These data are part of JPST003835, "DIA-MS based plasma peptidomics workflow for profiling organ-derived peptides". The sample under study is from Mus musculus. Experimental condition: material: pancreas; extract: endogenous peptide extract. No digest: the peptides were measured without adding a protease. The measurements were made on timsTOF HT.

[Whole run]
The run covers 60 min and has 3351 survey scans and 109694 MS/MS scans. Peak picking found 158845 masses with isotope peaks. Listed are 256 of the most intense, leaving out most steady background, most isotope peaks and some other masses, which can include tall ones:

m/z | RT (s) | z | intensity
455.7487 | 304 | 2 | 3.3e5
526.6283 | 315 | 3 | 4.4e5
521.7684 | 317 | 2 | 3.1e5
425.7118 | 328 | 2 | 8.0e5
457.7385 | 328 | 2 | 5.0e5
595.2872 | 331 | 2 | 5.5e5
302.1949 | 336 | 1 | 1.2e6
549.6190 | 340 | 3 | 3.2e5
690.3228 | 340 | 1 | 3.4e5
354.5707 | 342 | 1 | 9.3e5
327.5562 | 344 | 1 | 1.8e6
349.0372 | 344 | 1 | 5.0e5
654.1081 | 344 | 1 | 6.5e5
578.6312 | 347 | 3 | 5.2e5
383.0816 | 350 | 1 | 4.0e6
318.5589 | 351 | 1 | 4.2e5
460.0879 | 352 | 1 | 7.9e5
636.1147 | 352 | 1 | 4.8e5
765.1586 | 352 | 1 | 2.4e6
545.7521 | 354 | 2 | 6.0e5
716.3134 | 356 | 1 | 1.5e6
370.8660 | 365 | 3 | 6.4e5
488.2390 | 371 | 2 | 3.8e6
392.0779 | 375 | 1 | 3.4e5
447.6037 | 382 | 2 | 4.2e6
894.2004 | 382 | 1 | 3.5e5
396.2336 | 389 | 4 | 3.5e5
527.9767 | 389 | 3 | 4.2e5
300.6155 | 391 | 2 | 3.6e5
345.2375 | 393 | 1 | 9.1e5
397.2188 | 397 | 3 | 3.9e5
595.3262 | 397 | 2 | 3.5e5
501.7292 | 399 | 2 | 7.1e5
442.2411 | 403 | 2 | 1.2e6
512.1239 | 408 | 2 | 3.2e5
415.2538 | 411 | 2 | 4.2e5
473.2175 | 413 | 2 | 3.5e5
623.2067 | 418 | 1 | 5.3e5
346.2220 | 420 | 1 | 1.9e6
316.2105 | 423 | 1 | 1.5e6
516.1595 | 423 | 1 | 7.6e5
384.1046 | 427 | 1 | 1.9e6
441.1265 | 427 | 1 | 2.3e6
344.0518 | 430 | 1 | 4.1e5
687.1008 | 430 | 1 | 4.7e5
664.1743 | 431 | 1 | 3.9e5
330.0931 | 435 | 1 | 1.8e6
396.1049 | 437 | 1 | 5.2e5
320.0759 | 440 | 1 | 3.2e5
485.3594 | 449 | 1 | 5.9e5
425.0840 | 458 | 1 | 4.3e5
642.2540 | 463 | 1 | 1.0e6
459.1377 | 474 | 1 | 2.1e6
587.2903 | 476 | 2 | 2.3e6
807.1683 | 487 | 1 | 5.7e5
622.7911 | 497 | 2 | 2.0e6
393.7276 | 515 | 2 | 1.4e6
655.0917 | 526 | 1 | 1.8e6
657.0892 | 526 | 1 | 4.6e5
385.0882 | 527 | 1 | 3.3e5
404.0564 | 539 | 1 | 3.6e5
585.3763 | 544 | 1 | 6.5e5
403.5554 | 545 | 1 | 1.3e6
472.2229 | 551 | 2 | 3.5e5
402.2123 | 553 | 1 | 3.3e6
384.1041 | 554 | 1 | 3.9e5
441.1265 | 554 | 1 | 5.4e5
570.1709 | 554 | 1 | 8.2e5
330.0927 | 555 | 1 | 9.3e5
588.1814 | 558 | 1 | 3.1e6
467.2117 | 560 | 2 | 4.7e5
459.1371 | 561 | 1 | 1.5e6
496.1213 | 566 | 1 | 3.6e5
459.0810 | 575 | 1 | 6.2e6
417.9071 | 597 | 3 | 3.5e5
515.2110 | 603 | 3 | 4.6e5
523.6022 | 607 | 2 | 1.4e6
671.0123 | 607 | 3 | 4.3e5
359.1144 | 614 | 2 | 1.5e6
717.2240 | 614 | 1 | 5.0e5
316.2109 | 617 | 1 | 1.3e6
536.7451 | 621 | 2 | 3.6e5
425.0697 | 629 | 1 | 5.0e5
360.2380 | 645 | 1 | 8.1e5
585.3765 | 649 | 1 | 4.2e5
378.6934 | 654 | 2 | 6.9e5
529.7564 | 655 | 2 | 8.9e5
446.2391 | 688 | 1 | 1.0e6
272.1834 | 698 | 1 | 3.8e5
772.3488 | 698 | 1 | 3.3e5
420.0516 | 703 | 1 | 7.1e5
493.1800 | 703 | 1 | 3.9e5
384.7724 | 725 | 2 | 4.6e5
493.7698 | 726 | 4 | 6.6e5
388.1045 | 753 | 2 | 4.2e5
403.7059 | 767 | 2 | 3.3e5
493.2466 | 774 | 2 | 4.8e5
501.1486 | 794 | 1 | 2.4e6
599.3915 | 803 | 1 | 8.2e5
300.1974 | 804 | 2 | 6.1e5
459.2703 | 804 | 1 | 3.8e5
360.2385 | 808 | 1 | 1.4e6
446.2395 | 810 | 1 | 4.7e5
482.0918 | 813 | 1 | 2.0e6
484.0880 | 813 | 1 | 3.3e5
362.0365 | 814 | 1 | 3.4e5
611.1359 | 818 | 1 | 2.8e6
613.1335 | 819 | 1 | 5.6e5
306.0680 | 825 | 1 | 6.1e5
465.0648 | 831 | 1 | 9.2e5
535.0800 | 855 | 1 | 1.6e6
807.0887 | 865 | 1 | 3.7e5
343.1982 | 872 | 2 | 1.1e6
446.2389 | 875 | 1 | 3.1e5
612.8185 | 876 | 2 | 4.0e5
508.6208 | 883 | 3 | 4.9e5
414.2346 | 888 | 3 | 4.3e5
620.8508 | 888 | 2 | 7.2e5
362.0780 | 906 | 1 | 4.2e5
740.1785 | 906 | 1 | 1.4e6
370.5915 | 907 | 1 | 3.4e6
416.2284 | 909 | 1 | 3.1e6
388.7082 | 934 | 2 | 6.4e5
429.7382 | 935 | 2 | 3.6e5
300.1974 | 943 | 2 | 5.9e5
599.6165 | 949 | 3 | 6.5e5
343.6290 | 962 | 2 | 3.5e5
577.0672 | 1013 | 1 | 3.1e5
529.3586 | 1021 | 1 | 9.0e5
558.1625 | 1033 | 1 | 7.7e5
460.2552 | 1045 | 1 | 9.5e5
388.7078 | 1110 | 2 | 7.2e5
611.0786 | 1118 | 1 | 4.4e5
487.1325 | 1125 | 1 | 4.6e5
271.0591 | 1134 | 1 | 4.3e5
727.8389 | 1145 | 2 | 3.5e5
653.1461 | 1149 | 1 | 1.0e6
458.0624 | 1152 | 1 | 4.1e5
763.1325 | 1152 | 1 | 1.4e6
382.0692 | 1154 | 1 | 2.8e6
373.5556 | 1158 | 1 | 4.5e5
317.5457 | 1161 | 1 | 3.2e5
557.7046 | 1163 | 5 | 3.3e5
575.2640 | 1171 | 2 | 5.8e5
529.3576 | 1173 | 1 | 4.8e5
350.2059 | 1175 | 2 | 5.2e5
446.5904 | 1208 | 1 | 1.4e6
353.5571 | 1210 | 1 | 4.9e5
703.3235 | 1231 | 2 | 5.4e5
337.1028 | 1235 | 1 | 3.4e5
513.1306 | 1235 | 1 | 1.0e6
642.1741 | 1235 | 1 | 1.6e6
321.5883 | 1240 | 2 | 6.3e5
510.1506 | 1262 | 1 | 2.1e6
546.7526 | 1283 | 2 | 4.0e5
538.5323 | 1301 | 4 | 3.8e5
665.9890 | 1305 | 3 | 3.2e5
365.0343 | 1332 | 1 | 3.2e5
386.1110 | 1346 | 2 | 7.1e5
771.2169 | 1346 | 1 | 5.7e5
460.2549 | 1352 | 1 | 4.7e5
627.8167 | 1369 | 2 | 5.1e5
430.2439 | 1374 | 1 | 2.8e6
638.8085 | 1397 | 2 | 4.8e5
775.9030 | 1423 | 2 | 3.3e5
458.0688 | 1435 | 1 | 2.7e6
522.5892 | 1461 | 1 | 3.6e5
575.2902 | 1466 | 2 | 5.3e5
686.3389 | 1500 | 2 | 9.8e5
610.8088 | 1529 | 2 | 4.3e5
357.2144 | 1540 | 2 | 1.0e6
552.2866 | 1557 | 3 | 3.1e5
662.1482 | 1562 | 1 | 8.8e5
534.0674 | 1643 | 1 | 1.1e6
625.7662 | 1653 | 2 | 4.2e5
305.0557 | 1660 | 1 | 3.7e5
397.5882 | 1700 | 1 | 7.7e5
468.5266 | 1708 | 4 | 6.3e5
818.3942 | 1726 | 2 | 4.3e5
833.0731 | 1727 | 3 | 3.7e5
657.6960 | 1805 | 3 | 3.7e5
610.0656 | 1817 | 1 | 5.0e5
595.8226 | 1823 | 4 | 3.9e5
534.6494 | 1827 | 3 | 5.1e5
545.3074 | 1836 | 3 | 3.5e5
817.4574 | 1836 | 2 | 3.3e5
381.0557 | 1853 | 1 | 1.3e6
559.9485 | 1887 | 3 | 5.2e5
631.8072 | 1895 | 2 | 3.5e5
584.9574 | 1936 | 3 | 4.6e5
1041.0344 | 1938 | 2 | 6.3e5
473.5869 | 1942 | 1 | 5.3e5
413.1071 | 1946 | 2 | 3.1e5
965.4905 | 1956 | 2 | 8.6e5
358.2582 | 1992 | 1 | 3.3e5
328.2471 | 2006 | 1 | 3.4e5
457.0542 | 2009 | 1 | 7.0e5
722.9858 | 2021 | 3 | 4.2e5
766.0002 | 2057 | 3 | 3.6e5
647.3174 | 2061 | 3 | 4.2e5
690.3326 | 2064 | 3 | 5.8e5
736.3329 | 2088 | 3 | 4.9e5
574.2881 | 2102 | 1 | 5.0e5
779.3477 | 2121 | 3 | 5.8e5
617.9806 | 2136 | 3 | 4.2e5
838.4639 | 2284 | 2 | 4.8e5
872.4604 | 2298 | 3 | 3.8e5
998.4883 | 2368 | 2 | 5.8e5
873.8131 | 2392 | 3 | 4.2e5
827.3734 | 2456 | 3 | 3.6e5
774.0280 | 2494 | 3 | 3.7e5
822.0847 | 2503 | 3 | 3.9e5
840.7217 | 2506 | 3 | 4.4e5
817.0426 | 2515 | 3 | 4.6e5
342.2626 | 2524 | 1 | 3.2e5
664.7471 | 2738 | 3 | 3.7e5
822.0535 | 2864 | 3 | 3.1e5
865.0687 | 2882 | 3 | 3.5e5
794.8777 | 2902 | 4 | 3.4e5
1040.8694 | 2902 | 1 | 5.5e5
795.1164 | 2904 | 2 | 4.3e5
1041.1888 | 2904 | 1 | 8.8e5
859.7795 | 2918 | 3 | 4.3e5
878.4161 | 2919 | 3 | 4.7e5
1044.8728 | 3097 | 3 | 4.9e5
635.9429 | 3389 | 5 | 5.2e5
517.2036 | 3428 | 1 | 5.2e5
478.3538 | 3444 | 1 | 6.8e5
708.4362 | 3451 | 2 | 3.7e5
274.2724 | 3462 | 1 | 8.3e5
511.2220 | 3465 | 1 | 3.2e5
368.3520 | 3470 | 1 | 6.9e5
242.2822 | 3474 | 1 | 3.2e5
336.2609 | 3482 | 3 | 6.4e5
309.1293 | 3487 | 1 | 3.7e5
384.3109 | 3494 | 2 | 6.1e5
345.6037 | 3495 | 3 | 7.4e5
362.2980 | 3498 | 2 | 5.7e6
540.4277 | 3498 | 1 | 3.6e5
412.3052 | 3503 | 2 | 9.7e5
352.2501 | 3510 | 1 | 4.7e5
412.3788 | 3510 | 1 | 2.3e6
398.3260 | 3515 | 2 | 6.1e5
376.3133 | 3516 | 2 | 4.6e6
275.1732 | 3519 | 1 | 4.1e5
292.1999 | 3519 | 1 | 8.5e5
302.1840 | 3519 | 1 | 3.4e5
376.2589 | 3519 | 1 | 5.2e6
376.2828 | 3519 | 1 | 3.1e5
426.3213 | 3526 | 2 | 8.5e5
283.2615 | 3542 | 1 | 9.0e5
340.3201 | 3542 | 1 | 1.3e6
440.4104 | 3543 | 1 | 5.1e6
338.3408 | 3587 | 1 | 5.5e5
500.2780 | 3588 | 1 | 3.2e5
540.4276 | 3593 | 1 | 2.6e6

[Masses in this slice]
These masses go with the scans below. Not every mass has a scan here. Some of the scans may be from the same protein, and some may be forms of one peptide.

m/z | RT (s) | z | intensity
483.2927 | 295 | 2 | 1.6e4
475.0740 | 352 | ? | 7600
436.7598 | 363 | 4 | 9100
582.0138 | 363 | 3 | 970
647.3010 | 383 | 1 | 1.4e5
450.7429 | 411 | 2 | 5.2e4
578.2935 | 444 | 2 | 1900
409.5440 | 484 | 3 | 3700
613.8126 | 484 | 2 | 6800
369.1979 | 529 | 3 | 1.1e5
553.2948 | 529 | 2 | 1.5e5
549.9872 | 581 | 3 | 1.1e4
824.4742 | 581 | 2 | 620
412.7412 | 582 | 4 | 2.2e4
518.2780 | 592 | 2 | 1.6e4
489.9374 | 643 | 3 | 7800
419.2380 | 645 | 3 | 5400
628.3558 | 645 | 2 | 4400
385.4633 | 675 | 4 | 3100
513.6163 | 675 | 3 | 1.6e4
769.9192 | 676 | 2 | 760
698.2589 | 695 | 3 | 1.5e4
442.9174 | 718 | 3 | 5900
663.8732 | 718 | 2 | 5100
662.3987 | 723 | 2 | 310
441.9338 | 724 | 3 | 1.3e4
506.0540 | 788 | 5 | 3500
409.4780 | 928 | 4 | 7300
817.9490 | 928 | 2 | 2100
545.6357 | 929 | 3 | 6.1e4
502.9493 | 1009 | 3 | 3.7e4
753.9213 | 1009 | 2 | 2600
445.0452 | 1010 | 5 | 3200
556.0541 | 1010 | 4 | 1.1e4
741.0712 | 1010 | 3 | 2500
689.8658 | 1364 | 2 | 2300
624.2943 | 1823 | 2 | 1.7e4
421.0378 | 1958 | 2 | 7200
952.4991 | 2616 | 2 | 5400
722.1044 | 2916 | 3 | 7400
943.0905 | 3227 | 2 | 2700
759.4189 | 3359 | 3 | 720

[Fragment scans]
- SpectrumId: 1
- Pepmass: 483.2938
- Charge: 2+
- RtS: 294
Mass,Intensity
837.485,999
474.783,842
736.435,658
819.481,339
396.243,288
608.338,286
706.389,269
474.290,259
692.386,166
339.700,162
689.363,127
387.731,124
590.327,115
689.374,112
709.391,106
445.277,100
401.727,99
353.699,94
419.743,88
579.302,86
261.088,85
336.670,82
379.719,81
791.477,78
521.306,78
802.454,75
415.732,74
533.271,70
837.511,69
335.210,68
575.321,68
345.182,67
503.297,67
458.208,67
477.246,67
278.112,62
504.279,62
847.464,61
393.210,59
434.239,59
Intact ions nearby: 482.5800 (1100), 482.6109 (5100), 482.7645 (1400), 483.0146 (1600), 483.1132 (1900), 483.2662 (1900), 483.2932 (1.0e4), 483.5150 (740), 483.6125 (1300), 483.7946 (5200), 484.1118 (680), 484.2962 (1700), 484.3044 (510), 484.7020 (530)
Matched peaks: y4 (445.277) | y5 (608.338) | y6 (736.435) | y7 (837.485) | b4 (521.306) | b6 (706.389) | b6++ (353.699) | b7 (819.481) | b4-H2O (503.297) | b4-NH3 (504.279) | b6-NH3 (689.363) | b6-NH3++ (345.182) | b7-NH3 (802.454) | b7-NH3++ (401.727) | a7 (791.477) | precursor-H2O++ (474.290) | precursor-NH3++ (474.783) | int(YN) (278.112) | int(KYNA) (477.246)
Leading candidate: KTKYNALK
Chance of being right: 99%
Lower-ranked matches: nothing close

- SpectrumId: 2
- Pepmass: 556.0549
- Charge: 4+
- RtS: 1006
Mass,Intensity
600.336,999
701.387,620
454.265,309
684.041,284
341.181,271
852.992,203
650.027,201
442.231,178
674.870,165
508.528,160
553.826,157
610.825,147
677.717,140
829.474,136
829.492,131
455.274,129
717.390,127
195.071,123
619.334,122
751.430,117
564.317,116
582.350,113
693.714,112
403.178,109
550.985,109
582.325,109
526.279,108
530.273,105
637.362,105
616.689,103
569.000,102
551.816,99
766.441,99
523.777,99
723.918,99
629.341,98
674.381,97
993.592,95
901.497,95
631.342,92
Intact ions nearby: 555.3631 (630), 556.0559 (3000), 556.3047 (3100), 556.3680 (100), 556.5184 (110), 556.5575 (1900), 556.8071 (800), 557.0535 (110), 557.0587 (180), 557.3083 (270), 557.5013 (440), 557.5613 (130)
Matched peaks: y5 (600.336) | y6 (701.387) | y7 (829.474) | y10++ (564.317) | y15++ (852.992) | y15+++ (569.000) | y17+++ (650.027) | y19+++ (717.390) | y5-H2O (582.325) | y13-H2O++ (751.430) | int(PDK) (341.181) | int(KTPD) (442.231) | int(PDKL) (454.265)
Leading candidate: ATTGWGKTKYNALKTPDKLQ
Chance of being right: 90%
Lower-ranked matches: nothing close

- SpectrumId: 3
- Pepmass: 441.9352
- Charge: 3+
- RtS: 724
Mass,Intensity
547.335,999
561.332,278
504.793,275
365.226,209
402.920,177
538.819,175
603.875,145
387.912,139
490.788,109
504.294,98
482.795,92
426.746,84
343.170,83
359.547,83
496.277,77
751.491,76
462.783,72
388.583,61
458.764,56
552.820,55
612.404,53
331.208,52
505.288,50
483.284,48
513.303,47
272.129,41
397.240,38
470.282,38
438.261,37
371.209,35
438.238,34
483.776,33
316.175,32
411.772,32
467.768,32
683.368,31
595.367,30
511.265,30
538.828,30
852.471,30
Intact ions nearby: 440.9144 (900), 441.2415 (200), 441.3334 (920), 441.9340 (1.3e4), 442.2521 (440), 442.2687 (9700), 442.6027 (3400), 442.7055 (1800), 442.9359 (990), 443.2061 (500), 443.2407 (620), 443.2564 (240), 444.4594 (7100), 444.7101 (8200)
Matched peaks: b3 (343.170) | b5 (511.265) | b8 (852.471) | b8++ (426.746) | b10++ (504.793) | b11++ (561.332) | y10-NH3++ (482.795) | b9-NH3++ (467.768) | b10-NH3++ (496.277) | b11-NH3++ (552.820)
Leading candidate: RDAPAGRKVGLIA
Chance of being right: 90%
Lower-ranked matches: nothing close

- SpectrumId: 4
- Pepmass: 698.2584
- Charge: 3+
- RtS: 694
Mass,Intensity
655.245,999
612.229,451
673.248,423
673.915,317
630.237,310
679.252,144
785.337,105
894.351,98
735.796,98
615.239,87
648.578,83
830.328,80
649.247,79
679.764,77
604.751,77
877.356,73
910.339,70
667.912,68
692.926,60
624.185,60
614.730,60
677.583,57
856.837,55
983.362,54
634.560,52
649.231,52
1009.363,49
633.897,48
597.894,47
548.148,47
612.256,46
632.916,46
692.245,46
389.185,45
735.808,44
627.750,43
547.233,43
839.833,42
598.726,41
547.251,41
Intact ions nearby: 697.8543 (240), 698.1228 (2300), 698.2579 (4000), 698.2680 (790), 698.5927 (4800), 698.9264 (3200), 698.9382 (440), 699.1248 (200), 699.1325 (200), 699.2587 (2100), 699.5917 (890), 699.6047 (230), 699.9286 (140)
Matched peaks: y17+++ (630.237) | b11++ (614.730) | b12++ (679.252) | b18++ (1009.363) | precursor-H2O+++ (692.245)
Leading candidate: TCERCNCHGHSETCEPETG
Chance of being right: 60%
Lower-ranked matches: other - 40%

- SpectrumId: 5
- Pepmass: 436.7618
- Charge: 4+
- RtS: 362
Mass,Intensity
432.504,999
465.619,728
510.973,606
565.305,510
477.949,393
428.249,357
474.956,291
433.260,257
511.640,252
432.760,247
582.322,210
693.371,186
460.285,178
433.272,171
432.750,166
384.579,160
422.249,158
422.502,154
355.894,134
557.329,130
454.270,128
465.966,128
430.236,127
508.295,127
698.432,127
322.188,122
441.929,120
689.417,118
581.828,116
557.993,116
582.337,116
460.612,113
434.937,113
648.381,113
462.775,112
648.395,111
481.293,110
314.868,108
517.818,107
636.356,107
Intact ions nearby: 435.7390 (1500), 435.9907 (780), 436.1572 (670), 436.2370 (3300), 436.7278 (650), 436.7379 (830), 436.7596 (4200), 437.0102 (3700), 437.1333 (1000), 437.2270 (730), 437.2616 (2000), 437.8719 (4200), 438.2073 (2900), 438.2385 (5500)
Matched peaks: y2 (322.188) | y4 (508.295) | y5 (565.305) | y6 (636.356) | y7 (693.371) | y11++ (581.828) | y13+++ (477.949) | y14+++ (510.973) | b13+++ (441.929) | b14+++ (474.956) | b9-NH3++ (517.818) | precursor-NH3++++ (432.504)
Leading candidate: GRVIRGQRKGAGSVFR
Chance of being right: 99%
Lower-ranked matches: nothing close

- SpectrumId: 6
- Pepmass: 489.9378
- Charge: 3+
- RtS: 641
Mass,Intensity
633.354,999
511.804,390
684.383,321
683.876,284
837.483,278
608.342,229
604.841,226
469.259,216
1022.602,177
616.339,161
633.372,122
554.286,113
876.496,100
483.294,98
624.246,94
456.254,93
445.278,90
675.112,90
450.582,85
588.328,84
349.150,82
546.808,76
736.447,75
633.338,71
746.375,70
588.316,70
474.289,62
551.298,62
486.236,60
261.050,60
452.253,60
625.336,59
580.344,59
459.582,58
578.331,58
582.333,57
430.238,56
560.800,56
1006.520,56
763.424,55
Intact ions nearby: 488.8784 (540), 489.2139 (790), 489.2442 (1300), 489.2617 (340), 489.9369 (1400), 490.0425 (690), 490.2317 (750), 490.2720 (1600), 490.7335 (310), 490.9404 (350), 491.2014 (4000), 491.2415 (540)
Compared with scan 1, the neutral mass is about 502.22 Da heavier. The peaks in common include that scan's y4, y5 and y7.
Matched peaks: y4 (445.278) | y5 (608.342) | y7 (837.483) | y8++ (483.294) | y9 (1022.602) | y9++ (511.804) | y10++ (604.841) | y11++ (633.354) | y12++ (683.876) | y12+++ (456.254) | y8-H2O++ (474.289) | int(YNA) (349.150) | y12++ M+1 (684.383)
Leading candidate: TTGWGKTKYNALK
Chance of being right: 99%
Lower-ranked matches: nothing close

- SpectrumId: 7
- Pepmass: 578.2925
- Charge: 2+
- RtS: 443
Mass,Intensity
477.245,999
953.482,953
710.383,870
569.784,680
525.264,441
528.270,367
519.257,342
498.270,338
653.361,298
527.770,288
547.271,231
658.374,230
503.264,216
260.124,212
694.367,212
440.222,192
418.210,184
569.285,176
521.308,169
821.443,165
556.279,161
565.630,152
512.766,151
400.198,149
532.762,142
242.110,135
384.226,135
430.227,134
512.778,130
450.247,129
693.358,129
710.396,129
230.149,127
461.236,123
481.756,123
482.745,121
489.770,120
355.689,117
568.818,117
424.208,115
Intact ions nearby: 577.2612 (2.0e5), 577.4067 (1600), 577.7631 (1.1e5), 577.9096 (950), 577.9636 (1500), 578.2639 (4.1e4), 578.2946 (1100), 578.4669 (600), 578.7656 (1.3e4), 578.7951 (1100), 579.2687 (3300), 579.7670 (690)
Against scan 6, this peptide measures about 312.22 Da lighter. Shifted by that mass, divided by the ion's charge: that scan's y7 to 525.264 (y4 here), y9 to 710.383 (y6 here), y11++ to 477.245 (y8++ here), y12++ to 527.770 (y9++ here).
Matched peaks: y4 (525.264) | y5 (653.361) | y6 (710.383) | y8 (953.482) | y8++ (477.245) | y9++ (527.770) | b3 (260.124) | y6-NH3 (693.358) | y7-NH3++ (440.222) | y9-NH3++ (519.257) | b3-H2O (242.110) | b9-H2O++ (503.264) | precursor-H2O++ (569.285) | precursor-NH3++ (569.784) | int(KT) (230.149) | int(KTKY) (521.308) | y9++ M+1 (528.270)
Leading candidate: TTGWGKTKYN
Chance of being right: 99%
Lower-ranked matches: nothing close

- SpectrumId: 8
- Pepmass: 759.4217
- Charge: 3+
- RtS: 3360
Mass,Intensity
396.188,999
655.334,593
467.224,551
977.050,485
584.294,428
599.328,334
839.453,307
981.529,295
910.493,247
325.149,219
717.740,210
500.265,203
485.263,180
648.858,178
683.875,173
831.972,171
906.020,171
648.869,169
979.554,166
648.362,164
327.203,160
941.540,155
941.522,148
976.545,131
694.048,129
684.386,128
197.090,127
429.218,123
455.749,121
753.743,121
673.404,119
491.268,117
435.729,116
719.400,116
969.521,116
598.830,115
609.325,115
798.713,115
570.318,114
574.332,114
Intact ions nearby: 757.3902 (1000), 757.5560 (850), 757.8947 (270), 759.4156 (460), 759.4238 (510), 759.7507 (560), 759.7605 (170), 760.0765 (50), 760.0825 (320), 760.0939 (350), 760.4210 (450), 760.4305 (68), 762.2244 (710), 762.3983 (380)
Matched peaks: y12++ (648.362) | y13++ (683.875) | y14++ (719.400) | b6 (655.334) | b8 (839.453) | b9 (910.493) | b10 (981.529) | b19-H2O++ (977.050) | precursor-NH3+++ (753.743) | int(IVN) (327.203) | y12++ M+1 (648.858) | y12++ M+1 (648.869)
Leading candidate: DIVNVNIAAASLMVHIVLPGMV
Chance of being right: 60%
Lower-ranked matches: other - 40%

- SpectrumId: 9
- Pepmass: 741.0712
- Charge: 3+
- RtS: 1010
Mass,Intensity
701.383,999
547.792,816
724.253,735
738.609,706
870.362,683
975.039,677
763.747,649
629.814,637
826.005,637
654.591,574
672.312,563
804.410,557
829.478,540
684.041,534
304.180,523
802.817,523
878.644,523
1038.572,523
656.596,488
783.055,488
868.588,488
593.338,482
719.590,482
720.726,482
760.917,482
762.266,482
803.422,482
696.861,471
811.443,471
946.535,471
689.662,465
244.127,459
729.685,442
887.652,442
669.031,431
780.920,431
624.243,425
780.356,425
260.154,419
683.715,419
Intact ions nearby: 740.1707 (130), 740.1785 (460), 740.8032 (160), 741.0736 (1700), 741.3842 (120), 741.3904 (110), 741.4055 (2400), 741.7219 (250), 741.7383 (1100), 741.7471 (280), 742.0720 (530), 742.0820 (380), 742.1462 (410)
Matched peaks: y6 (701.383) | y7 (829.478) | y18+++ (683.715) | b10++ (547.792) | b13++ (696.861) | b14++ (760.917) | b15++ (811.443)
Leading candidate: ATTGWGKTKYNALKTPDKLQ
Chance of being right: 60%
Lower-ranked matches: other - 40%

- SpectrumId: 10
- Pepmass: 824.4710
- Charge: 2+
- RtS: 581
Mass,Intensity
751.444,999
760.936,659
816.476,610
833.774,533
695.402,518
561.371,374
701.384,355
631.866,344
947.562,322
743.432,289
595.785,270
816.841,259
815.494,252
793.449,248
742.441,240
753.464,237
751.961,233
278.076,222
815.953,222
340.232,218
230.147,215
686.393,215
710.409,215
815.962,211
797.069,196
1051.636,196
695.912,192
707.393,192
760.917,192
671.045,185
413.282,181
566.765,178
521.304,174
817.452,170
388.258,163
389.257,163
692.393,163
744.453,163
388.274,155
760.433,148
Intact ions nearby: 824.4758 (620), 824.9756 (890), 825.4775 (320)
Matched peaks: y3 (388.258) | y6 (701.384) | y13++ (760.433) | b2 (230.147) | b4 (521.304) | b8 (947.562) | b13++ (751.444) | b3-H2O (340.232) | b12-NH3++ (686.393) | b13-H2O++ (742.441) | precursor-NH3++ (815.962)
Leading candidate: KTKYNALKTPDKLQ
Chance of being right: 90%
Lower-ranked matches: nothing close

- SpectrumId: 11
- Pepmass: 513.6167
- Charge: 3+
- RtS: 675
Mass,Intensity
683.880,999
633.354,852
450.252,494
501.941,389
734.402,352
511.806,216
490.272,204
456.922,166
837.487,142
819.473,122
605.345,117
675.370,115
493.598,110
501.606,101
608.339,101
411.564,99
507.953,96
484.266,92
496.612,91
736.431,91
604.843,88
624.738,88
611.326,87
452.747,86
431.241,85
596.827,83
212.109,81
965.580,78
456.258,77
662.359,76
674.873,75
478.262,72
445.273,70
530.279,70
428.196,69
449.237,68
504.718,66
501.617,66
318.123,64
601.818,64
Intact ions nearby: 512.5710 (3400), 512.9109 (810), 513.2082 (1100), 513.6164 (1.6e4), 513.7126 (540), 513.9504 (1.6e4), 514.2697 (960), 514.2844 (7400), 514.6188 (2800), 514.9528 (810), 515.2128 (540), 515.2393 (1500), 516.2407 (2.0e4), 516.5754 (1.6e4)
Relative to scan 6, the neutral mass is about 71.04 Da heavier. The peaks in common include that scan's y4, y5, y7, y9++, y10++, y11++, y12++ and y12+++.
Matched peaks: y4 (445.273) | y5 (608.339) | y6 (736.431) | y7 (837.487) | y8 (965.580) | y9++ (511.806) | y10++ (604.843) | y11++ (633.354) | y12++ (683.880) | y12+++ (456.258) | y13++ (734.402) | y7-H2O (819.473) | y12-H2O++ (674.873) | y12-NH3++ (675.370) | y10++ M+1 (605.345)
Leading candidate: ATTGWGKTKYNALK
Chance of being right: 99%
Lower-ranked matches: nothing close

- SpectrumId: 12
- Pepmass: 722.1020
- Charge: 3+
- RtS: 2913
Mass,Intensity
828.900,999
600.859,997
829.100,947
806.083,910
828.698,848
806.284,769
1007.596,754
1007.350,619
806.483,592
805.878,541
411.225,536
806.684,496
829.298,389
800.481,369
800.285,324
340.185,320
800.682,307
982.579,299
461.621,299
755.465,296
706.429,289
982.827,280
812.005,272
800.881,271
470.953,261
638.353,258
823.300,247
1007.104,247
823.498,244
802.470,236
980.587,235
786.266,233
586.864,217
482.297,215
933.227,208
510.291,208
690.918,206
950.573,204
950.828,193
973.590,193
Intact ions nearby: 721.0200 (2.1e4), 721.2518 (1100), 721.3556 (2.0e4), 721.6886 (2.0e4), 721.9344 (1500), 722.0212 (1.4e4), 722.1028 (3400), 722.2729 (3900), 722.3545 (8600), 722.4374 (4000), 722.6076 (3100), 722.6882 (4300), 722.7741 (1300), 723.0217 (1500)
Matched peaks: no assignments
Leading candidate: no confident match

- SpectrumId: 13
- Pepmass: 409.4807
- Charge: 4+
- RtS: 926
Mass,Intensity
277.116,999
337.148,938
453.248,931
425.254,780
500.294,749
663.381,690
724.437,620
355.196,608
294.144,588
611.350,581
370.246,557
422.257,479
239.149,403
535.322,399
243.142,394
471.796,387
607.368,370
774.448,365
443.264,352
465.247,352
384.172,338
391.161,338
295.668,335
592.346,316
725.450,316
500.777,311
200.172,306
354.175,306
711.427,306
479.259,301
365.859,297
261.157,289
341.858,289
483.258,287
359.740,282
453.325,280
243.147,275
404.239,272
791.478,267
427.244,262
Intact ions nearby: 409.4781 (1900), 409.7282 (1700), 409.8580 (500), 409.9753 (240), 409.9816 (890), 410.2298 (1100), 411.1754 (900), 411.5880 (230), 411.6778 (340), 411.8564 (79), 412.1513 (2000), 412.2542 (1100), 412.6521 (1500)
Matched peaks: y2 (294.144) | y4 (535.322) | y5 (663.381) | y6 (791.478) | b2 (277.116) | b3 (391.161) | y6-NH3 (774.448) | y8-NH3++ (500.777) | int(PEK) (355.196) | int(QKL) (370.246) | int(PEKQ) (483.258) | int(PEKQK) (611.350) | int(PEKQKL) (724.437)
Leading candidate: FENKVPEKQKLFQ
Chance of being right: 99%
Lower-ranked matches: nothing close

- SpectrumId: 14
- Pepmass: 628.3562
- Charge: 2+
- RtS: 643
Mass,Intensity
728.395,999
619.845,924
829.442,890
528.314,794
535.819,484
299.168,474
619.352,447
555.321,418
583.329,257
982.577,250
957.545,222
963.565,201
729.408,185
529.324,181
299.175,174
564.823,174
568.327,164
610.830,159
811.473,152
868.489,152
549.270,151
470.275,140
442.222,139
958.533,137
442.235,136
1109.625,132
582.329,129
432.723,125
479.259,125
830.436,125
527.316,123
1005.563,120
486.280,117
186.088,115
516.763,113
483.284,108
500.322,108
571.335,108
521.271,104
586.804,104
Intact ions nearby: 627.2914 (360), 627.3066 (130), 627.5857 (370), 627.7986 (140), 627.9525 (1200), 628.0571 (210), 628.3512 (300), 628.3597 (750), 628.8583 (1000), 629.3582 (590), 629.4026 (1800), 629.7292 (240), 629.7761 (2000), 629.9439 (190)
Matched peaks: y6 (728.395) | y7 (829.442) | y8 (957.545) | y9++ (535.819) | y10++ (571.335) | b2 (186.088) | b3 (299.168) | b5 (528.314) | b8 (868.489) | b10 (1109.625) | b10++ (555.321) | y8-H2O++ (470.275) | b9-H2O (963.565) | a5 (500.322) | precursor-H2O++ (619.352) | precursor-NH3++ (619.845) | int(PDKLQ) (582.329)
Leading candidate: NALKTPDKLQQ
Chance of being right: 99%
Lower-ranked matches: nothing close

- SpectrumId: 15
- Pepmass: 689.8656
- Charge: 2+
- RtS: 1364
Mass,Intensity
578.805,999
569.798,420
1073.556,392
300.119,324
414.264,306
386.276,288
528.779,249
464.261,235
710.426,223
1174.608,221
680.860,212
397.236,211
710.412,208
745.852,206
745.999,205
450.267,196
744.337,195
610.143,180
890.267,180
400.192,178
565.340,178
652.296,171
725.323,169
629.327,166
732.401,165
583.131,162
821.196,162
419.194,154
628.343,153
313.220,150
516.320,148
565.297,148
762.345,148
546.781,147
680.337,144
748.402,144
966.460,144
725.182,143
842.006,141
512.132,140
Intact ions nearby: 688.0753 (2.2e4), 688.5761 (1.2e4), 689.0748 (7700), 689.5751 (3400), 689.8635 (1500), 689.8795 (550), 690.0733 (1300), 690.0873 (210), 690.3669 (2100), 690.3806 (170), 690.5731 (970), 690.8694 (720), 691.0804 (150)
Matched peaks: b3 (313.220) | b4 (414.264) | b7 (710.426) | b10 (1073.556) | b11 (1174.608) | b4-NH3 (397.236) | b6-NH3 (565.340) | b10-NH3++ (528.779) | b11-H2O++ (578.805) | b12-H2O++ (628.343) | a4 (386.276) | precursor-H2O++ (680.860)
Leading candidate: KLATPAQFSETVS
Chance of being right: 90%
Lower-ranked matches: nothing close

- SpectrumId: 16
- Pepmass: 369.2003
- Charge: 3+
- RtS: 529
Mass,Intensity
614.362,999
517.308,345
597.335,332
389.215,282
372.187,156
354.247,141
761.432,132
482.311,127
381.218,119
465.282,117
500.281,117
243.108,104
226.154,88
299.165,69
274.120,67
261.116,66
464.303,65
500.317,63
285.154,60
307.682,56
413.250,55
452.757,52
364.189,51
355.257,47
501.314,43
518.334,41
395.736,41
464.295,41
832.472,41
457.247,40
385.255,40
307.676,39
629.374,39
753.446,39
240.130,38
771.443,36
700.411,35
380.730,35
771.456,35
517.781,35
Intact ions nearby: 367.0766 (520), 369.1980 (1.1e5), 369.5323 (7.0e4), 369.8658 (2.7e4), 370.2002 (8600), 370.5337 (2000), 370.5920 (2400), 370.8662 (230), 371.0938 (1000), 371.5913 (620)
Matched peaks: y2 (261.116) | y3 (389.215) | y4 (517.308) | y5 (614.362) | y5++ (307.682) | y6 (761.432) | y6++ (381.218) | y7 (832.472) | y9++ (517.781) | b3 (274.120) | y2-H2O (243.108) | y3-NH3 (372.187) | y4-NH3 (500.281) | y5-NH3 (597.335) | int(PK) (226.154) | int(PKK) (354.247) | int(KKQ) (385.255) | int(PKKQ) (482.311) | int(FPKK) (501.314)
Leading candidate: AMAAFPKKQN
Chance of being right: 99%
Lower-ranked matches: nothing close

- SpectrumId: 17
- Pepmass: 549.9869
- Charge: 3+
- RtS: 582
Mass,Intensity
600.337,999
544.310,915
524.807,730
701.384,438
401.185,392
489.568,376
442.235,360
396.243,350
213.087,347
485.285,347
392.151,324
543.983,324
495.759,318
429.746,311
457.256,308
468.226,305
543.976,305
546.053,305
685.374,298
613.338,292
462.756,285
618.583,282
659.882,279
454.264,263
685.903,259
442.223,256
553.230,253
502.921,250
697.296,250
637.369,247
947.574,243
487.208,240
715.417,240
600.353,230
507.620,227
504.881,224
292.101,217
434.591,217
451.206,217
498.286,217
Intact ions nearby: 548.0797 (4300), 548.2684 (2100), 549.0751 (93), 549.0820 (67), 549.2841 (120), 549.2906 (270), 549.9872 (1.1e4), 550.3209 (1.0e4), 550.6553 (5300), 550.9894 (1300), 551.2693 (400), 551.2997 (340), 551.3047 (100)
Matched peaks: y5 (600.337) | y6 (701.384) | b8 (947.574) | b9++ (524.807) | b12-H2O++ (685.903) | precursor-H2O+++ (543.983) | precursor-NH3+++ (544.310) | int(PDKL) (454.264)
Leading candidate: KTKYNALKTPDKLQ
Chance of being right: 60%
Lower-ranked matches: other - 40%

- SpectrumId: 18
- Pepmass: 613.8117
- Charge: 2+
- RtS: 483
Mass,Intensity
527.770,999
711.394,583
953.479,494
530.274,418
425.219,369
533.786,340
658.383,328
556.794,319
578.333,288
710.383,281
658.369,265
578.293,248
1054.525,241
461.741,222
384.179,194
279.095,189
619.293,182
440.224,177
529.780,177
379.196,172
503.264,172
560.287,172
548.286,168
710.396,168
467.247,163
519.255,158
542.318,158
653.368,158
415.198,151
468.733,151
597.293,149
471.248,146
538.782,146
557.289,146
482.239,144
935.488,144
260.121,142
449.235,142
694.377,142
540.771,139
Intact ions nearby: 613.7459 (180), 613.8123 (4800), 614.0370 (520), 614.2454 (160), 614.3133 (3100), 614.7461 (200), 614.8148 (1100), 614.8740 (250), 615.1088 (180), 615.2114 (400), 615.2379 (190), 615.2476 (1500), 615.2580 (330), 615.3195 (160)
Relative to scan 7, the neutral mass is about 71.04 Da heavier. Recurring here: that scan's y5, y6, y8 and y9++.
Matched peaks: y5 (653.368) | y6 (710.383) | y8 (953.479) | y9 (1054.525) | y9++ (527.770) | y10++ (578.293) | y2-NH3 (279.095) | y7-NH3++ (440.224) | y8-H2O (935.488) | y8-NH3++ (468.733) | y9-NH3++ (519.255) | b10-H2O++ (538.782)
Leading candidate: ATTGWGKTKYN
Chance of being right: 99%
Lower-ranked matches: nothing close

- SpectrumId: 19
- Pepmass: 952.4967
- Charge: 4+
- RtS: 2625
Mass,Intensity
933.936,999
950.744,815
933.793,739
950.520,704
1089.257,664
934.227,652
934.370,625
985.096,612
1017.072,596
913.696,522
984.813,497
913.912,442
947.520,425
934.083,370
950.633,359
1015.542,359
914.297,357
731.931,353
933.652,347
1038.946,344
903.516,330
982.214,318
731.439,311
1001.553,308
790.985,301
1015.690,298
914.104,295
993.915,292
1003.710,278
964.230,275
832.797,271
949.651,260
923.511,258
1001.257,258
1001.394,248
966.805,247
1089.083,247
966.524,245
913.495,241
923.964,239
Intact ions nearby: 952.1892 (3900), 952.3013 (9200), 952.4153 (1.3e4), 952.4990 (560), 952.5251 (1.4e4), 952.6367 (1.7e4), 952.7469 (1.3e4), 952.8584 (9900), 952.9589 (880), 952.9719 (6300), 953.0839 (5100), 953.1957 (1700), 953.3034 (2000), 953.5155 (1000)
Matched peaks: no assignments
Leading candidate: no confident match

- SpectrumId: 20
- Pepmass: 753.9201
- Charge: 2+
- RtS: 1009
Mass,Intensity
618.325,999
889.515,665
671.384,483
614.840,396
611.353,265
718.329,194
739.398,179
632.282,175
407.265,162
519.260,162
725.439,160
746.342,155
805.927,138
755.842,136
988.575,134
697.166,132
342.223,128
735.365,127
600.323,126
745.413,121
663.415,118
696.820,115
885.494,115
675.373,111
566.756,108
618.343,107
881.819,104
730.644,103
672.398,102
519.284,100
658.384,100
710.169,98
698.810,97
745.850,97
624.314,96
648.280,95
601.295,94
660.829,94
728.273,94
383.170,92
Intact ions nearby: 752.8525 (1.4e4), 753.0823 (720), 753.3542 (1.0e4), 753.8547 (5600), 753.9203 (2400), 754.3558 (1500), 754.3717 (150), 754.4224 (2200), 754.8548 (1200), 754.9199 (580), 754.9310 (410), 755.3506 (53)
Matched peaks: y3 (407.265) | y5 (663.415) | y7 (889.515) | y8 (988.575) | b4 (519.260) | b5 (618.325) | b10++ (614.840) | b11++ (671.384) | b5-H2O (600.323) | b5-NH3 (601.295) | precursor-NH3++ (745.413) | int(PEKQK) (611.353)
Leading candidate: FENKVPEKQKLF
Chance of being right: 99%
Lower-ranked matches: nothing close

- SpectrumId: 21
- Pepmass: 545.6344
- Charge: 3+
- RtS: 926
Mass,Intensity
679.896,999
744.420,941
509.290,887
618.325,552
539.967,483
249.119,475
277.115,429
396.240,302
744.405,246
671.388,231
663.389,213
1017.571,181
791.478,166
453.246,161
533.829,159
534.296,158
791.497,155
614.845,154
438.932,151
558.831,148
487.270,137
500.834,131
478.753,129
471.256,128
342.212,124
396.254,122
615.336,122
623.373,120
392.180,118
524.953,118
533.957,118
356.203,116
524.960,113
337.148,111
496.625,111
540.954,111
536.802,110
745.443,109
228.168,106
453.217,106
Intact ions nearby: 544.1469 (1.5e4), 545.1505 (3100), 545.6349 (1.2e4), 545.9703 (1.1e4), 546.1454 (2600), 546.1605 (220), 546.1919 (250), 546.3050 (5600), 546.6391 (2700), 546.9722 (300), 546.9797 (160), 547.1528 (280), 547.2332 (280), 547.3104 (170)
Same neutral mass as scan 13, in a different charge state and at about the same time. The peaks in common include that scan's b2, y5 and y6.
Matched peaks: y5 (663.389) | y6 (791.478) | y6++ (396.240) | y8 (1017.571) | y8++ (509.290) | y9++ (558.831) | y11++ (679.896) | y12++ (744.420) | b2 (277.115) | b5 (618.325) | b10++ (614.845) | b11++ (671.388) | a2 (249.119) | precursor-NH3+++ (539.967) | int(NKV) (342.212) | int(ENKV) (471.256)
Leading candidate: FENKVPEKQKLFQ
Chance of being right: 99%
Lower-ranked matches: nothing close

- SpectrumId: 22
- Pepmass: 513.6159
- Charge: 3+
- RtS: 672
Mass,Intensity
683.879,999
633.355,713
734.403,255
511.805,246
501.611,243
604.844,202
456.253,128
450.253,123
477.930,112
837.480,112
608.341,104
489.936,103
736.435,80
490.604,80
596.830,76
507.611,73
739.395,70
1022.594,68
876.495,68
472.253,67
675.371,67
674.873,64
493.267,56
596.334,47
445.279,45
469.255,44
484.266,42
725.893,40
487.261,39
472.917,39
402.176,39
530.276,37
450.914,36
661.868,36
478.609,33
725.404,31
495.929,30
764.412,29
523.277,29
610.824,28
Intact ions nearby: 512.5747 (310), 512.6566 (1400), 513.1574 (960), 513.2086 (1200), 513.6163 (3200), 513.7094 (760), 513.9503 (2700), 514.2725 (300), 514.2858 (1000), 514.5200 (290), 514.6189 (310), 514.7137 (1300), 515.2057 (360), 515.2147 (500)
Same precursor as scan 11 and at about the same time. Shared peaks include that scan's y6, y7, y9++, y10++, y11++, y12++, y12+++ and y13++.
Matched peaks: y4 (445.279) | y5 (608.341) | y6 (736.435) | y7 (837.480) | y9 (1022.594) | y9++ (511.805) | y10++ (604.844) | y11++ (633.355) | y12++ (683.879) | y12+++ (456.253) | y13++ (734.403) | y13+++ (489.936) | y10-NH3++ (596.334) | y12-H2O++ (674.873) | y12-NH3++ (675.371) | y13-H2O++ (725.404) | y13-NH3++ (725.893) | precursor-H2O+++ (507.611) | int(TGWG) (402.176)
Leading candidate: ATTGWGKTKYNALK
Chance of being right: 99%
Lower-ranked matches: nothing close

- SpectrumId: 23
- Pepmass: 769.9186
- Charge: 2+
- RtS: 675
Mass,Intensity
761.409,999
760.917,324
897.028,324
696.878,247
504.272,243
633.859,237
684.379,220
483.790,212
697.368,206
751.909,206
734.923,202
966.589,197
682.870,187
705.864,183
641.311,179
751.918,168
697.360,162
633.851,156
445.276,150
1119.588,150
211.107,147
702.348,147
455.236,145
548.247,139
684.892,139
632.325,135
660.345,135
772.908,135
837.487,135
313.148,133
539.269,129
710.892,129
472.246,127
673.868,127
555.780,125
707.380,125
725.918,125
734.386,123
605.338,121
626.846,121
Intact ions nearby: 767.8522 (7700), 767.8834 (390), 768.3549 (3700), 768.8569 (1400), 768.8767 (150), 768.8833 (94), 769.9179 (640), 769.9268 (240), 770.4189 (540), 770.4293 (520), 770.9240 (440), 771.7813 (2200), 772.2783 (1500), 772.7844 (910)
Matched peaks: y4 (445.276) | y7 (837.487) | b7 (702.348) | b13++ (696.878) | b4-H2O (313.148) | b10-NH3++ (539.269) | precursor-H2O++ (760.917) | precursor-NH3++ (761.409)
Leading candidate: ATTGWGKTKYNALK
Chance of being right: 60%
Lower-ranked matches: other - 40%

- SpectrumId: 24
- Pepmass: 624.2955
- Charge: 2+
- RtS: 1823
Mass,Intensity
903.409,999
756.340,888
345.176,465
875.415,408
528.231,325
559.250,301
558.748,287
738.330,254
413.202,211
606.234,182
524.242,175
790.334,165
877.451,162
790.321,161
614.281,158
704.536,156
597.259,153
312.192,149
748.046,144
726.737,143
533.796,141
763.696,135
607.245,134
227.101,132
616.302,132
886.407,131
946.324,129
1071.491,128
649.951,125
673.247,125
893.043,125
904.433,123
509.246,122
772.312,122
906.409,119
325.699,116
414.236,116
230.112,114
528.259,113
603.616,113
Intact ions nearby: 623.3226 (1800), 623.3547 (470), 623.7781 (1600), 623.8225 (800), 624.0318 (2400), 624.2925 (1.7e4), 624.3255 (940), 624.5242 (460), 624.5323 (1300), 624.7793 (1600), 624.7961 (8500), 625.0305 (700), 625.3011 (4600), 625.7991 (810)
Matched peaks: y4 (345.176) | b3 (312.192) | b7 (756.340) | b8 (903.409) | b10 (1071.491) | y3-H2O (230.112) | b7-H2O (738.330) | a8 (875.415) | int(PTVD) (413.202) | int(PTVDD) (528.231)
Leading candidate: LPTVDDDFPAGT
Chance of being right: 90%
Lower-ranked matches: nothing close

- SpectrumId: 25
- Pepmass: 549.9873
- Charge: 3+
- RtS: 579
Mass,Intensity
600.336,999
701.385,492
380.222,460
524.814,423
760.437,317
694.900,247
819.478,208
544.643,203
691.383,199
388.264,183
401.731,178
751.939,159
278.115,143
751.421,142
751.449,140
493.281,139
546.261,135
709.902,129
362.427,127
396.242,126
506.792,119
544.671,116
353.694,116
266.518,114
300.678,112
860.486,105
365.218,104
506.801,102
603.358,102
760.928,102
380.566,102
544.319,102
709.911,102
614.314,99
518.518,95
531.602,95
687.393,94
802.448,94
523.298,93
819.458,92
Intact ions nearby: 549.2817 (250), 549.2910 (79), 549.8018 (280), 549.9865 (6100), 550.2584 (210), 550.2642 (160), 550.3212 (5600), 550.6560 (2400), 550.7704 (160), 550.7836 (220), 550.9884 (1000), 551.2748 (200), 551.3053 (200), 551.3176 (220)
The same neutral mass as scan 10, in a different charge state and at about the same time. Shared peaks include scan 10's b13++, y6 and y13++.
Matched peaks: y5 (600.336) | y6 (701.385) | y12++ (709.902) | y13++ (760.437) | b6++ (353.694) | b7 (819.478) | b9++ (524.814) | b12++ (694.900) | b13++ (751.449) | y13-H2O++ (751.421) | b7-NH3 (802.448) | b7-NH3++ (401.731) | precursor-NH3+++ (544.319) | int(YN) (278.115)
Leading candidate: KTKYNALKTPDKLQ
Chance of being right: 99%
Lower-ranked matches: nothing close

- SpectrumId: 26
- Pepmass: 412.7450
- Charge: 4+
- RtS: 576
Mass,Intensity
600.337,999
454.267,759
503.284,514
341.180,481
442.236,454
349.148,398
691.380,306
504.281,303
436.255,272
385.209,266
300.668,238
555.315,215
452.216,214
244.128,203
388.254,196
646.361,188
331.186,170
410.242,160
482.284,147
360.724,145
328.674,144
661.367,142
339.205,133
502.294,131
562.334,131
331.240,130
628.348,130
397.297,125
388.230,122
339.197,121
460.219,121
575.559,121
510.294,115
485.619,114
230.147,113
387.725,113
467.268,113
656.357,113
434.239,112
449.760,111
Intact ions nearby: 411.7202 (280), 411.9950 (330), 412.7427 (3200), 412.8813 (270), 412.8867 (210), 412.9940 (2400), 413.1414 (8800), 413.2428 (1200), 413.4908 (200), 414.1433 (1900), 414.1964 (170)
Matched peaks: y3 (388.254) | y4 (503.284) | y5 (600.337) | y5++ (300.668) | b2 (230.147) | b7++ (410.242) | y10-H2O++ (555.315) | b4-NH3 (504.281) | int(PDK) (341.180) | int(YNA) (349.148) | int(PDKL) (454.267)
Leading candidate: KTKYNALKTPDKLQ
Chance of being right: 90%
Lower-ranked matches: nothing close

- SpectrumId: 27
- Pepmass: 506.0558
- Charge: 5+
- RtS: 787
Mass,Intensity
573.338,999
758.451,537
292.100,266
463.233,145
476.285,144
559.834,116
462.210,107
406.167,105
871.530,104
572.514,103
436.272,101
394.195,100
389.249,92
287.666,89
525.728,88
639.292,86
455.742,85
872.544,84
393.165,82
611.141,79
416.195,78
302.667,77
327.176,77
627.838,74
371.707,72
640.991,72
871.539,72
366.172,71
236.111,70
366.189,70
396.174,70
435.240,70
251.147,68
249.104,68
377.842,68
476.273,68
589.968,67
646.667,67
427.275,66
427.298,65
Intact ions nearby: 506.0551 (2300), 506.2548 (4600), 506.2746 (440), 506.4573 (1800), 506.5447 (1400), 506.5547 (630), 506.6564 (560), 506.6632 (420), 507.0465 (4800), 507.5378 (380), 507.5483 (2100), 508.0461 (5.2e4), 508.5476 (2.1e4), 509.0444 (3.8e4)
Matched peaks: y3 (389.249) | y4 (476.285) | y5 (573.338) | y7 (758.451) | y8 (871.539) | y8++ (436.272) | y10-H2O++ (559.834) | int(PFGGG) (416.195) | int(PVEH) (463.233)
Leading candidate: M[+15.9949]NPVEHPFGGGNHQHIGKPSTIR
Chance of being right: 55%
Lower-ranked matches: other - 45%

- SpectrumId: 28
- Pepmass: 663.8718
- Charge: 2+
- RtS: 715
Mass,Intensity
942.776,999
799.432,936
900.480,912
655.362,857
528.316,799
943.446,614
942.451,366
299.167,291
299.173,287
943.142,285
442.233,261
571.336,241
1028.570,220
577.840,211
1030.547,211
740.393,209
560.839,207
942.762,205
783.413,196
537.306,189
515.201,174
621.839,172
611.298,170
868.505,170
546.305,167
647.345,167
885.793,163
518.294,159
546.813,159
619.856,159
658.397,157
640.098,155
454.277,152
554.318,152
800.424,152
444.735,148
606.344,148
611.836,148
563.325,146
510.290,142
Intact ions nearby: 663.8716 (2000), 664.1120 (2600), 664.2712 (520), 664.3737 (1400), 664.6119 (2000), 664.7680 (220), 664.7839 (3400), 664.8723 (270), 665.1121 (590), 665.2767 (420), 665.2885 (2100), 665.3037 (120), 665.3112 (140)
Compared with scan 14, the neutral mass is about 71.03 Da heavier. Shared peaks include that scan's b3, b5 and b8. Moved by the same mass, divided by the ion's charge: that scan's y6 to 799.432 (y7 here), y7 to 900.480 (y8 here), y8 to 1028.570 (y9 here), y9++ to 571.336 (y10++ here).
Matched peaks: y7 (799.432) | y8 (900.480) | y9 (1028.570) | y10++ (571.336) | b3 (299.173) | b5 (528.316) | b7 (740.393) | b8 (868.505) | y4-NH3 (442.233) | b10-H2O++ (546.305) | b10-NH3++ (546.813) | precursor-NH3++ (655.362)
Leading candidate: NALKTPDKLQQA
Chance of being right: 99%
Lower-ranked matches: nothing close

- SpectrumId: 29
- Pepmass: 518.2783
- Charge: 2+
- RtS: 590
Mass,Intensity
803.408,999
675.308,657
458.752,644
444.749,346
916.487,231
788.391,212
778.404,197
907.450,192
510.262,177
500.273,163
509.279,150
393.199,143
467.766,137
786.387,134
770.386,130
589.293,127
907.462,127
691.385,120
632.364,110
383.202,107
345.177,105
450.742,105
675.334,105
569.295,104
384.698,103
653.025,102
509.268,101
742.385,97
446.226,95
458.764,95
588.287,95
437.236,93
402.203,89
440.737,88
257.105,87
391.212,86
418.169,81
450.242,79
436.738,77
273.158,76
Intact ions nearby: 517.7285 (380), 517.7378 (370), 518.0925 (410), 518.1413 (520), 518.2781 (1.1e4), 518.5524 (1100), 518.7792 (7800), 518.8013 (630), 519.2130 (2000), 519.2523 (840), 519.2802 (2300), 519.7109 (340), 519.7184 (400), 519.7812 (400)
Matched peaks: y6 (691.385) | y7 (778.404) | y8 (907.450) | b3 (345.177) | b5 (588.287) | b6 (675.308) | b7 (803.408) | b7++ (402.203) | b8 (916.487) | b8++ (458.752) | b7-NH3 (786.387) | b7-H2O++ (393.199) | b8-NH3++ (450.242) | precursor-H2O++ (509.268) | int(GSK) (273.158) | int(SWGS) (418.169)
Leading candidate: KESWGSKIT
Chance of being right: 99%
Lower-ranked matches: nothing close

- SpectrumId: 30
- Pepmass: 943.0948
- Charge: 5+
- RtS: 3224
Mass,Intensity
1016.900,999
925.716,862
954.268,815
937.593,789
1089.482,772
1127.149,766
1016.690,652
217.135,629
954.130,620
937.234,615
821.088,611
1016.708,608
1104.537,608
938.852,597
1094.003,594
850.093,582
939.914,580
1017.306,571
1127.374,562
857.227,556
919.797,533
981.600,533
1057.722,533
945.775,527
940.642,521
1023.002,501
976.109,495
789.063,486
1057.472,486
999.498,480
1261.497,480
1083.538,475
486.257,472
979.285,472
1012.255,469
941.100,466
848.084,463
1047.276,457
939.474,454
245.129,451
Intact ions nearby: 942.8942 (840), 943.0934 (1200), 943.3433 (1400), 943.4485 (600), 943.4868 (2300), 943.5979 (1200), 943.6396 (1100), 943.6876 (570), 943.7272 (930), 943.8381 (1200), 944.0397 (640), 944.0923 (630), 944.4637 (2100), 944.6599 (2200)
Matched peaks: no assignments
Leading candidate: unassigned

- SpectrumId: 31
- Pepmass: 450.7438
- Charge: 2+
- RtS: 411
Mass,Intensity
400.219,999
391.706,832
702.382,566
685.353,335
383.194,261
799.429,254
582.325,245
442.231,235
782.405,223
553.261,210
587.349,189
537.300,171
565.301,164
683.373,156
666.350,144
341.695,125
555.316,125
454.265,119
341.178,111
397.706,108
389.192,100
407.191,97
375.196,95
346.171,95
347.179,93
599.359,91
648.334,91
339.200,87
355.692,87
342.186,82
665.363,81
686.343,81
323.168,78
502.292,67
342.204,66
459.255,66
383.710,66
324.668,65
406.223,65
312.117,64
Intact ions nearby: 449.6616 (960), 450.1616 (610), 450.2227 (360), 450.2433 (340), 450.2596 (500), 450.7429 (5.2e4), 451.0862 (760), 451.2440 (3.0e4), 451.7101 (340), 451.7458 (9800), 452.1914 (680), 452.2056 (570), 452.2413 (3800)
Matched peaks: y3 (346.171) | y4 (459.255) | y5 (587.349) | y6 (702.382) | y7 (799.429) | y7++ (400.219) | b4 (442.231) | b5 (555.316) | b6 (683.373) | b6++ (342.186) | b7++ (406.223) | y6-NH3 (685.353) | y7-NH3 (782.405) | y7-NH3++ (391.706) | b5-H2O (537.300) | b6-H2O (665.363) | b6-NH3 (666.350) | b7-NH3++ (397.706) | int(PDKL) (454.265) | int(PDKLQ) (582.325)
Leading candidate: TPDKLQQA
Chance of being right: 99%
Lower-ranked matches: nothing close

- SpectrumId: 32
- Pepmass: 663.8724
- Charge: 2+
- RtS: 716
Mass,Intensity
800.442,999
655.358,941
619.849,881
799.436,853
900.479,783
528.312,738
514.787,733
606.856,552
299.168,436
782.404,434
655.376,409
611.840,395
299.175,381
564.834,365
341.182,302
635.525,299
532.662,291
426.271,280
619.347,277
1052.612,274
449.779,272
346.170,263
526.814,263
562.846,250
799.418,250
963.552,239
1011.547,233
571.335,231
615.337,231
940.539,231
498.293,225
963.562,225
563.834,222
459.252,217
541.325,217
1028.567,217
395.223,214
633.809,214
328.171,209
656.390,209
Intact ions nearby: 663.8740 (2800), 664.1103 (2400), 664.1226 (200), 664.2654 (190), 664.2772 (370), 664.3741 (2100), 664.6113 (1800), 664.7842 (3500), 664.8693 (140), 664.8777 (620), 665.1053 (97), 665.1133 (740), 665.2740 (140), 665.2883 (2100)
The same precursor as scan 28 and at about the same time. Recurring here: that scan's b3, b5, y7, y8, y9 and y10++.
Matched peaks: y3 (346.170) | y4 (459.252) | y7 (799.436) | y8 (900.479) | y9 (1028.567) | y9++ (514.787) | y10++ (571.335) | y11++ (606.856) | b3 (299.168) | b5 (528.312) | b11++ (619.347) | y7-NH3 (782.404) | y9-NH3 (1011.547) | b9-H2O (963.562) | precursor-NH3++ (655.358) | int(PDK) (341.182)
Leading candidate: NALKTPDKLQQA
Chance of being right: 99%
Lower-ranked matches: nothing close

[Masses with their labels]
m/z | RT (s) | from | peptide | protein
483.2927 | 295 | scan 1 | KTKYNALK | Ctrb1
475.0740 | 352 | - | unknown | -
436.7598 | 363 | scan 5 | GRVIRGQRKGAGSVFR | Rpl8
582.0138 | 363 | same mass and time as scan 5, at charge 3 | GRVIRGQRKGAGSVFR | Rpl8
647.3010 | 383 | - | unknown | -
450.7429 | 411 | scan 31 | TPDKLQQA | Ctrb1
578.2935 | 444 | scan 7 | TTGWGKTKYN | Ctrb1
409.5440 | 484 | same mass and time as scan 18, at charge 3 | ATTGWGKTKYN | Ctrb1
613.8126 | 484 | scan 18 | ATTGWGKTKYN | Ctrb1
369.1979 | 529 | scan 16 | AMAAFPKKQN | Cox7a2
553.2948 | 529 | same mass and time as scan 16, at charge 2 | AMAAFPKKQN | Cox7a2
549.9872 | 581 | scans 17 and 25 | KTKYNALKTPDKLQ | Ctrb1
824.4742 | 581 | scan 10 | KTKYNALKTPDKLQ | Ctrb1
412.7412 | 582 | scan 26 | KTKYNALKTPDKLQ | Ctrb1
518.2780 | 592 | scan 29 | KESWGSKIT | Ctrb1
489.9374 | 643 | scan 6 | TTGWGKTKYNALK | Ctrb1
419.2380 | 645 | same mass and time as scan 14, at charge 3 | NALKTPDKLQQ | Ctrb1
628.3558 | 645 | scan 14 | NALKTPDKLQQ | Ctrb1
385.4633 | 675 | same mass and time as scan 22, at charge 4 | ATTGWGKTKYNALK | Ctrb1
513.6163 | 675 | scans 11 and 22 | ATTGWGKTKYNALK | Ctrb1
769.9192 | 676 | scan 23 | ATTGWGKTKYNALK (uncertain) | Ctrb1, if the peptide is right
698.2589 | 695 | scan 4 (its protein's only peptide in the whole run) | TCERCNCHGHSETCEPETG (uncertain) | Hspg2, if the peptide is right (rests on one peptide)
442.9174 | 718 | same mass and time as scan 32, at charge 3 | NALKTPDKLQQA | Ctrb1
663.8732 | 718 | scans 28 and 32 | NALKTPDKLQQA | Ctrb1
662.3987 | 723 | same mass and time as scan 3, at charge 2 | RDAPAGRKVGLIA | Rpl8
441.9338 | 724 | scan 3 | RDAPAGRKVGLIA | Rpl8
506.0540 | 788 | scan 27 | M[+15.9949]NPVEHPFGGGNHQHIGKPSTIR (uncertain) | Rpl8, if the peptide is right
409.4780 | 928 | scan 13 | FENKVPEKQKLFQ | Cox7a2
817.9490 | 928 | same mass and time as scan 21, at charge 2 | FENKVPEKQKLFQ | Cox7a2
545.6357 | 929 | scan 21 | FENKVPEKQKLFQ | Cox7a2
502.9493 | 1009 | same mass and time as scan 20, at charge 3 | FENKVPEKQKLF | Cox7a2
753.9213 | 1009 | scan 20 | FENKVPEKQKLF | Cox7a2
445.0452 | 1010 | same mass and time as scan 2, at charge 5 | ATTGWGKTKYNALKTPDKLQ | Ctrb1
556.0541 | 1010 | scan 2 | ATTGWGKTKYNALKTPDKLQ | Ctrb1
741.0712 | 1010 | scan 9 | ATTGWGKTKYNALKTPDKLQ (uncertain) | Ctrb1, if the peptide is right
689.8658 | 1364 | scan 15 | KLATPAQFSETVS | Ctrb1
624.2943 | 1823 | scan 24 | LPTVDDDFPAGT | Ctrb1
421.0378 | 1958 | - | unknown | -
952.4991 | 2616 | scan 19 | unknown | -
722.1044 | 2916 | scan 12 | unknown | -
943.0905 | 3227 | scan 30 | unknown | -
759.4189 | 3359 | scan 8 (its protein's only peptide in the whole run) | DIVNVNIAAASLMVHIVLPGMV (uncertain) | Hsdl1, if the peptide is right (rests on one peptide)

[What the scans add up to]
- Scans 1, 2, 6, 7, 10, 11, 14, 15, 18, 22, 24, 25, 26, 28, 29, 31 and 32: 13 peptides of Chymotrypsinogen B (Ctrb1, Q9CR35). These scans cover residues 125-137, 141-152, 155-176 and 187-195 of its 263 residues. Scans 9, 17 and 23 may belong here too.
- Scans 3 and 5: 2 peptides of Large ribosomal subunit protein uL2 (Rpl8, P62918). These scans cover residues 2-17 and 227-239 of its 257 residues. Scan 27 may belong here too.
- Scans 13, 16, 20 and 21: 3 peptides of Cytochrome c oxidase subunit 7A2, mitochondrial (Cox7a2, P48771). These scans cover residues 24-36 and 74-83 of its 83 residues.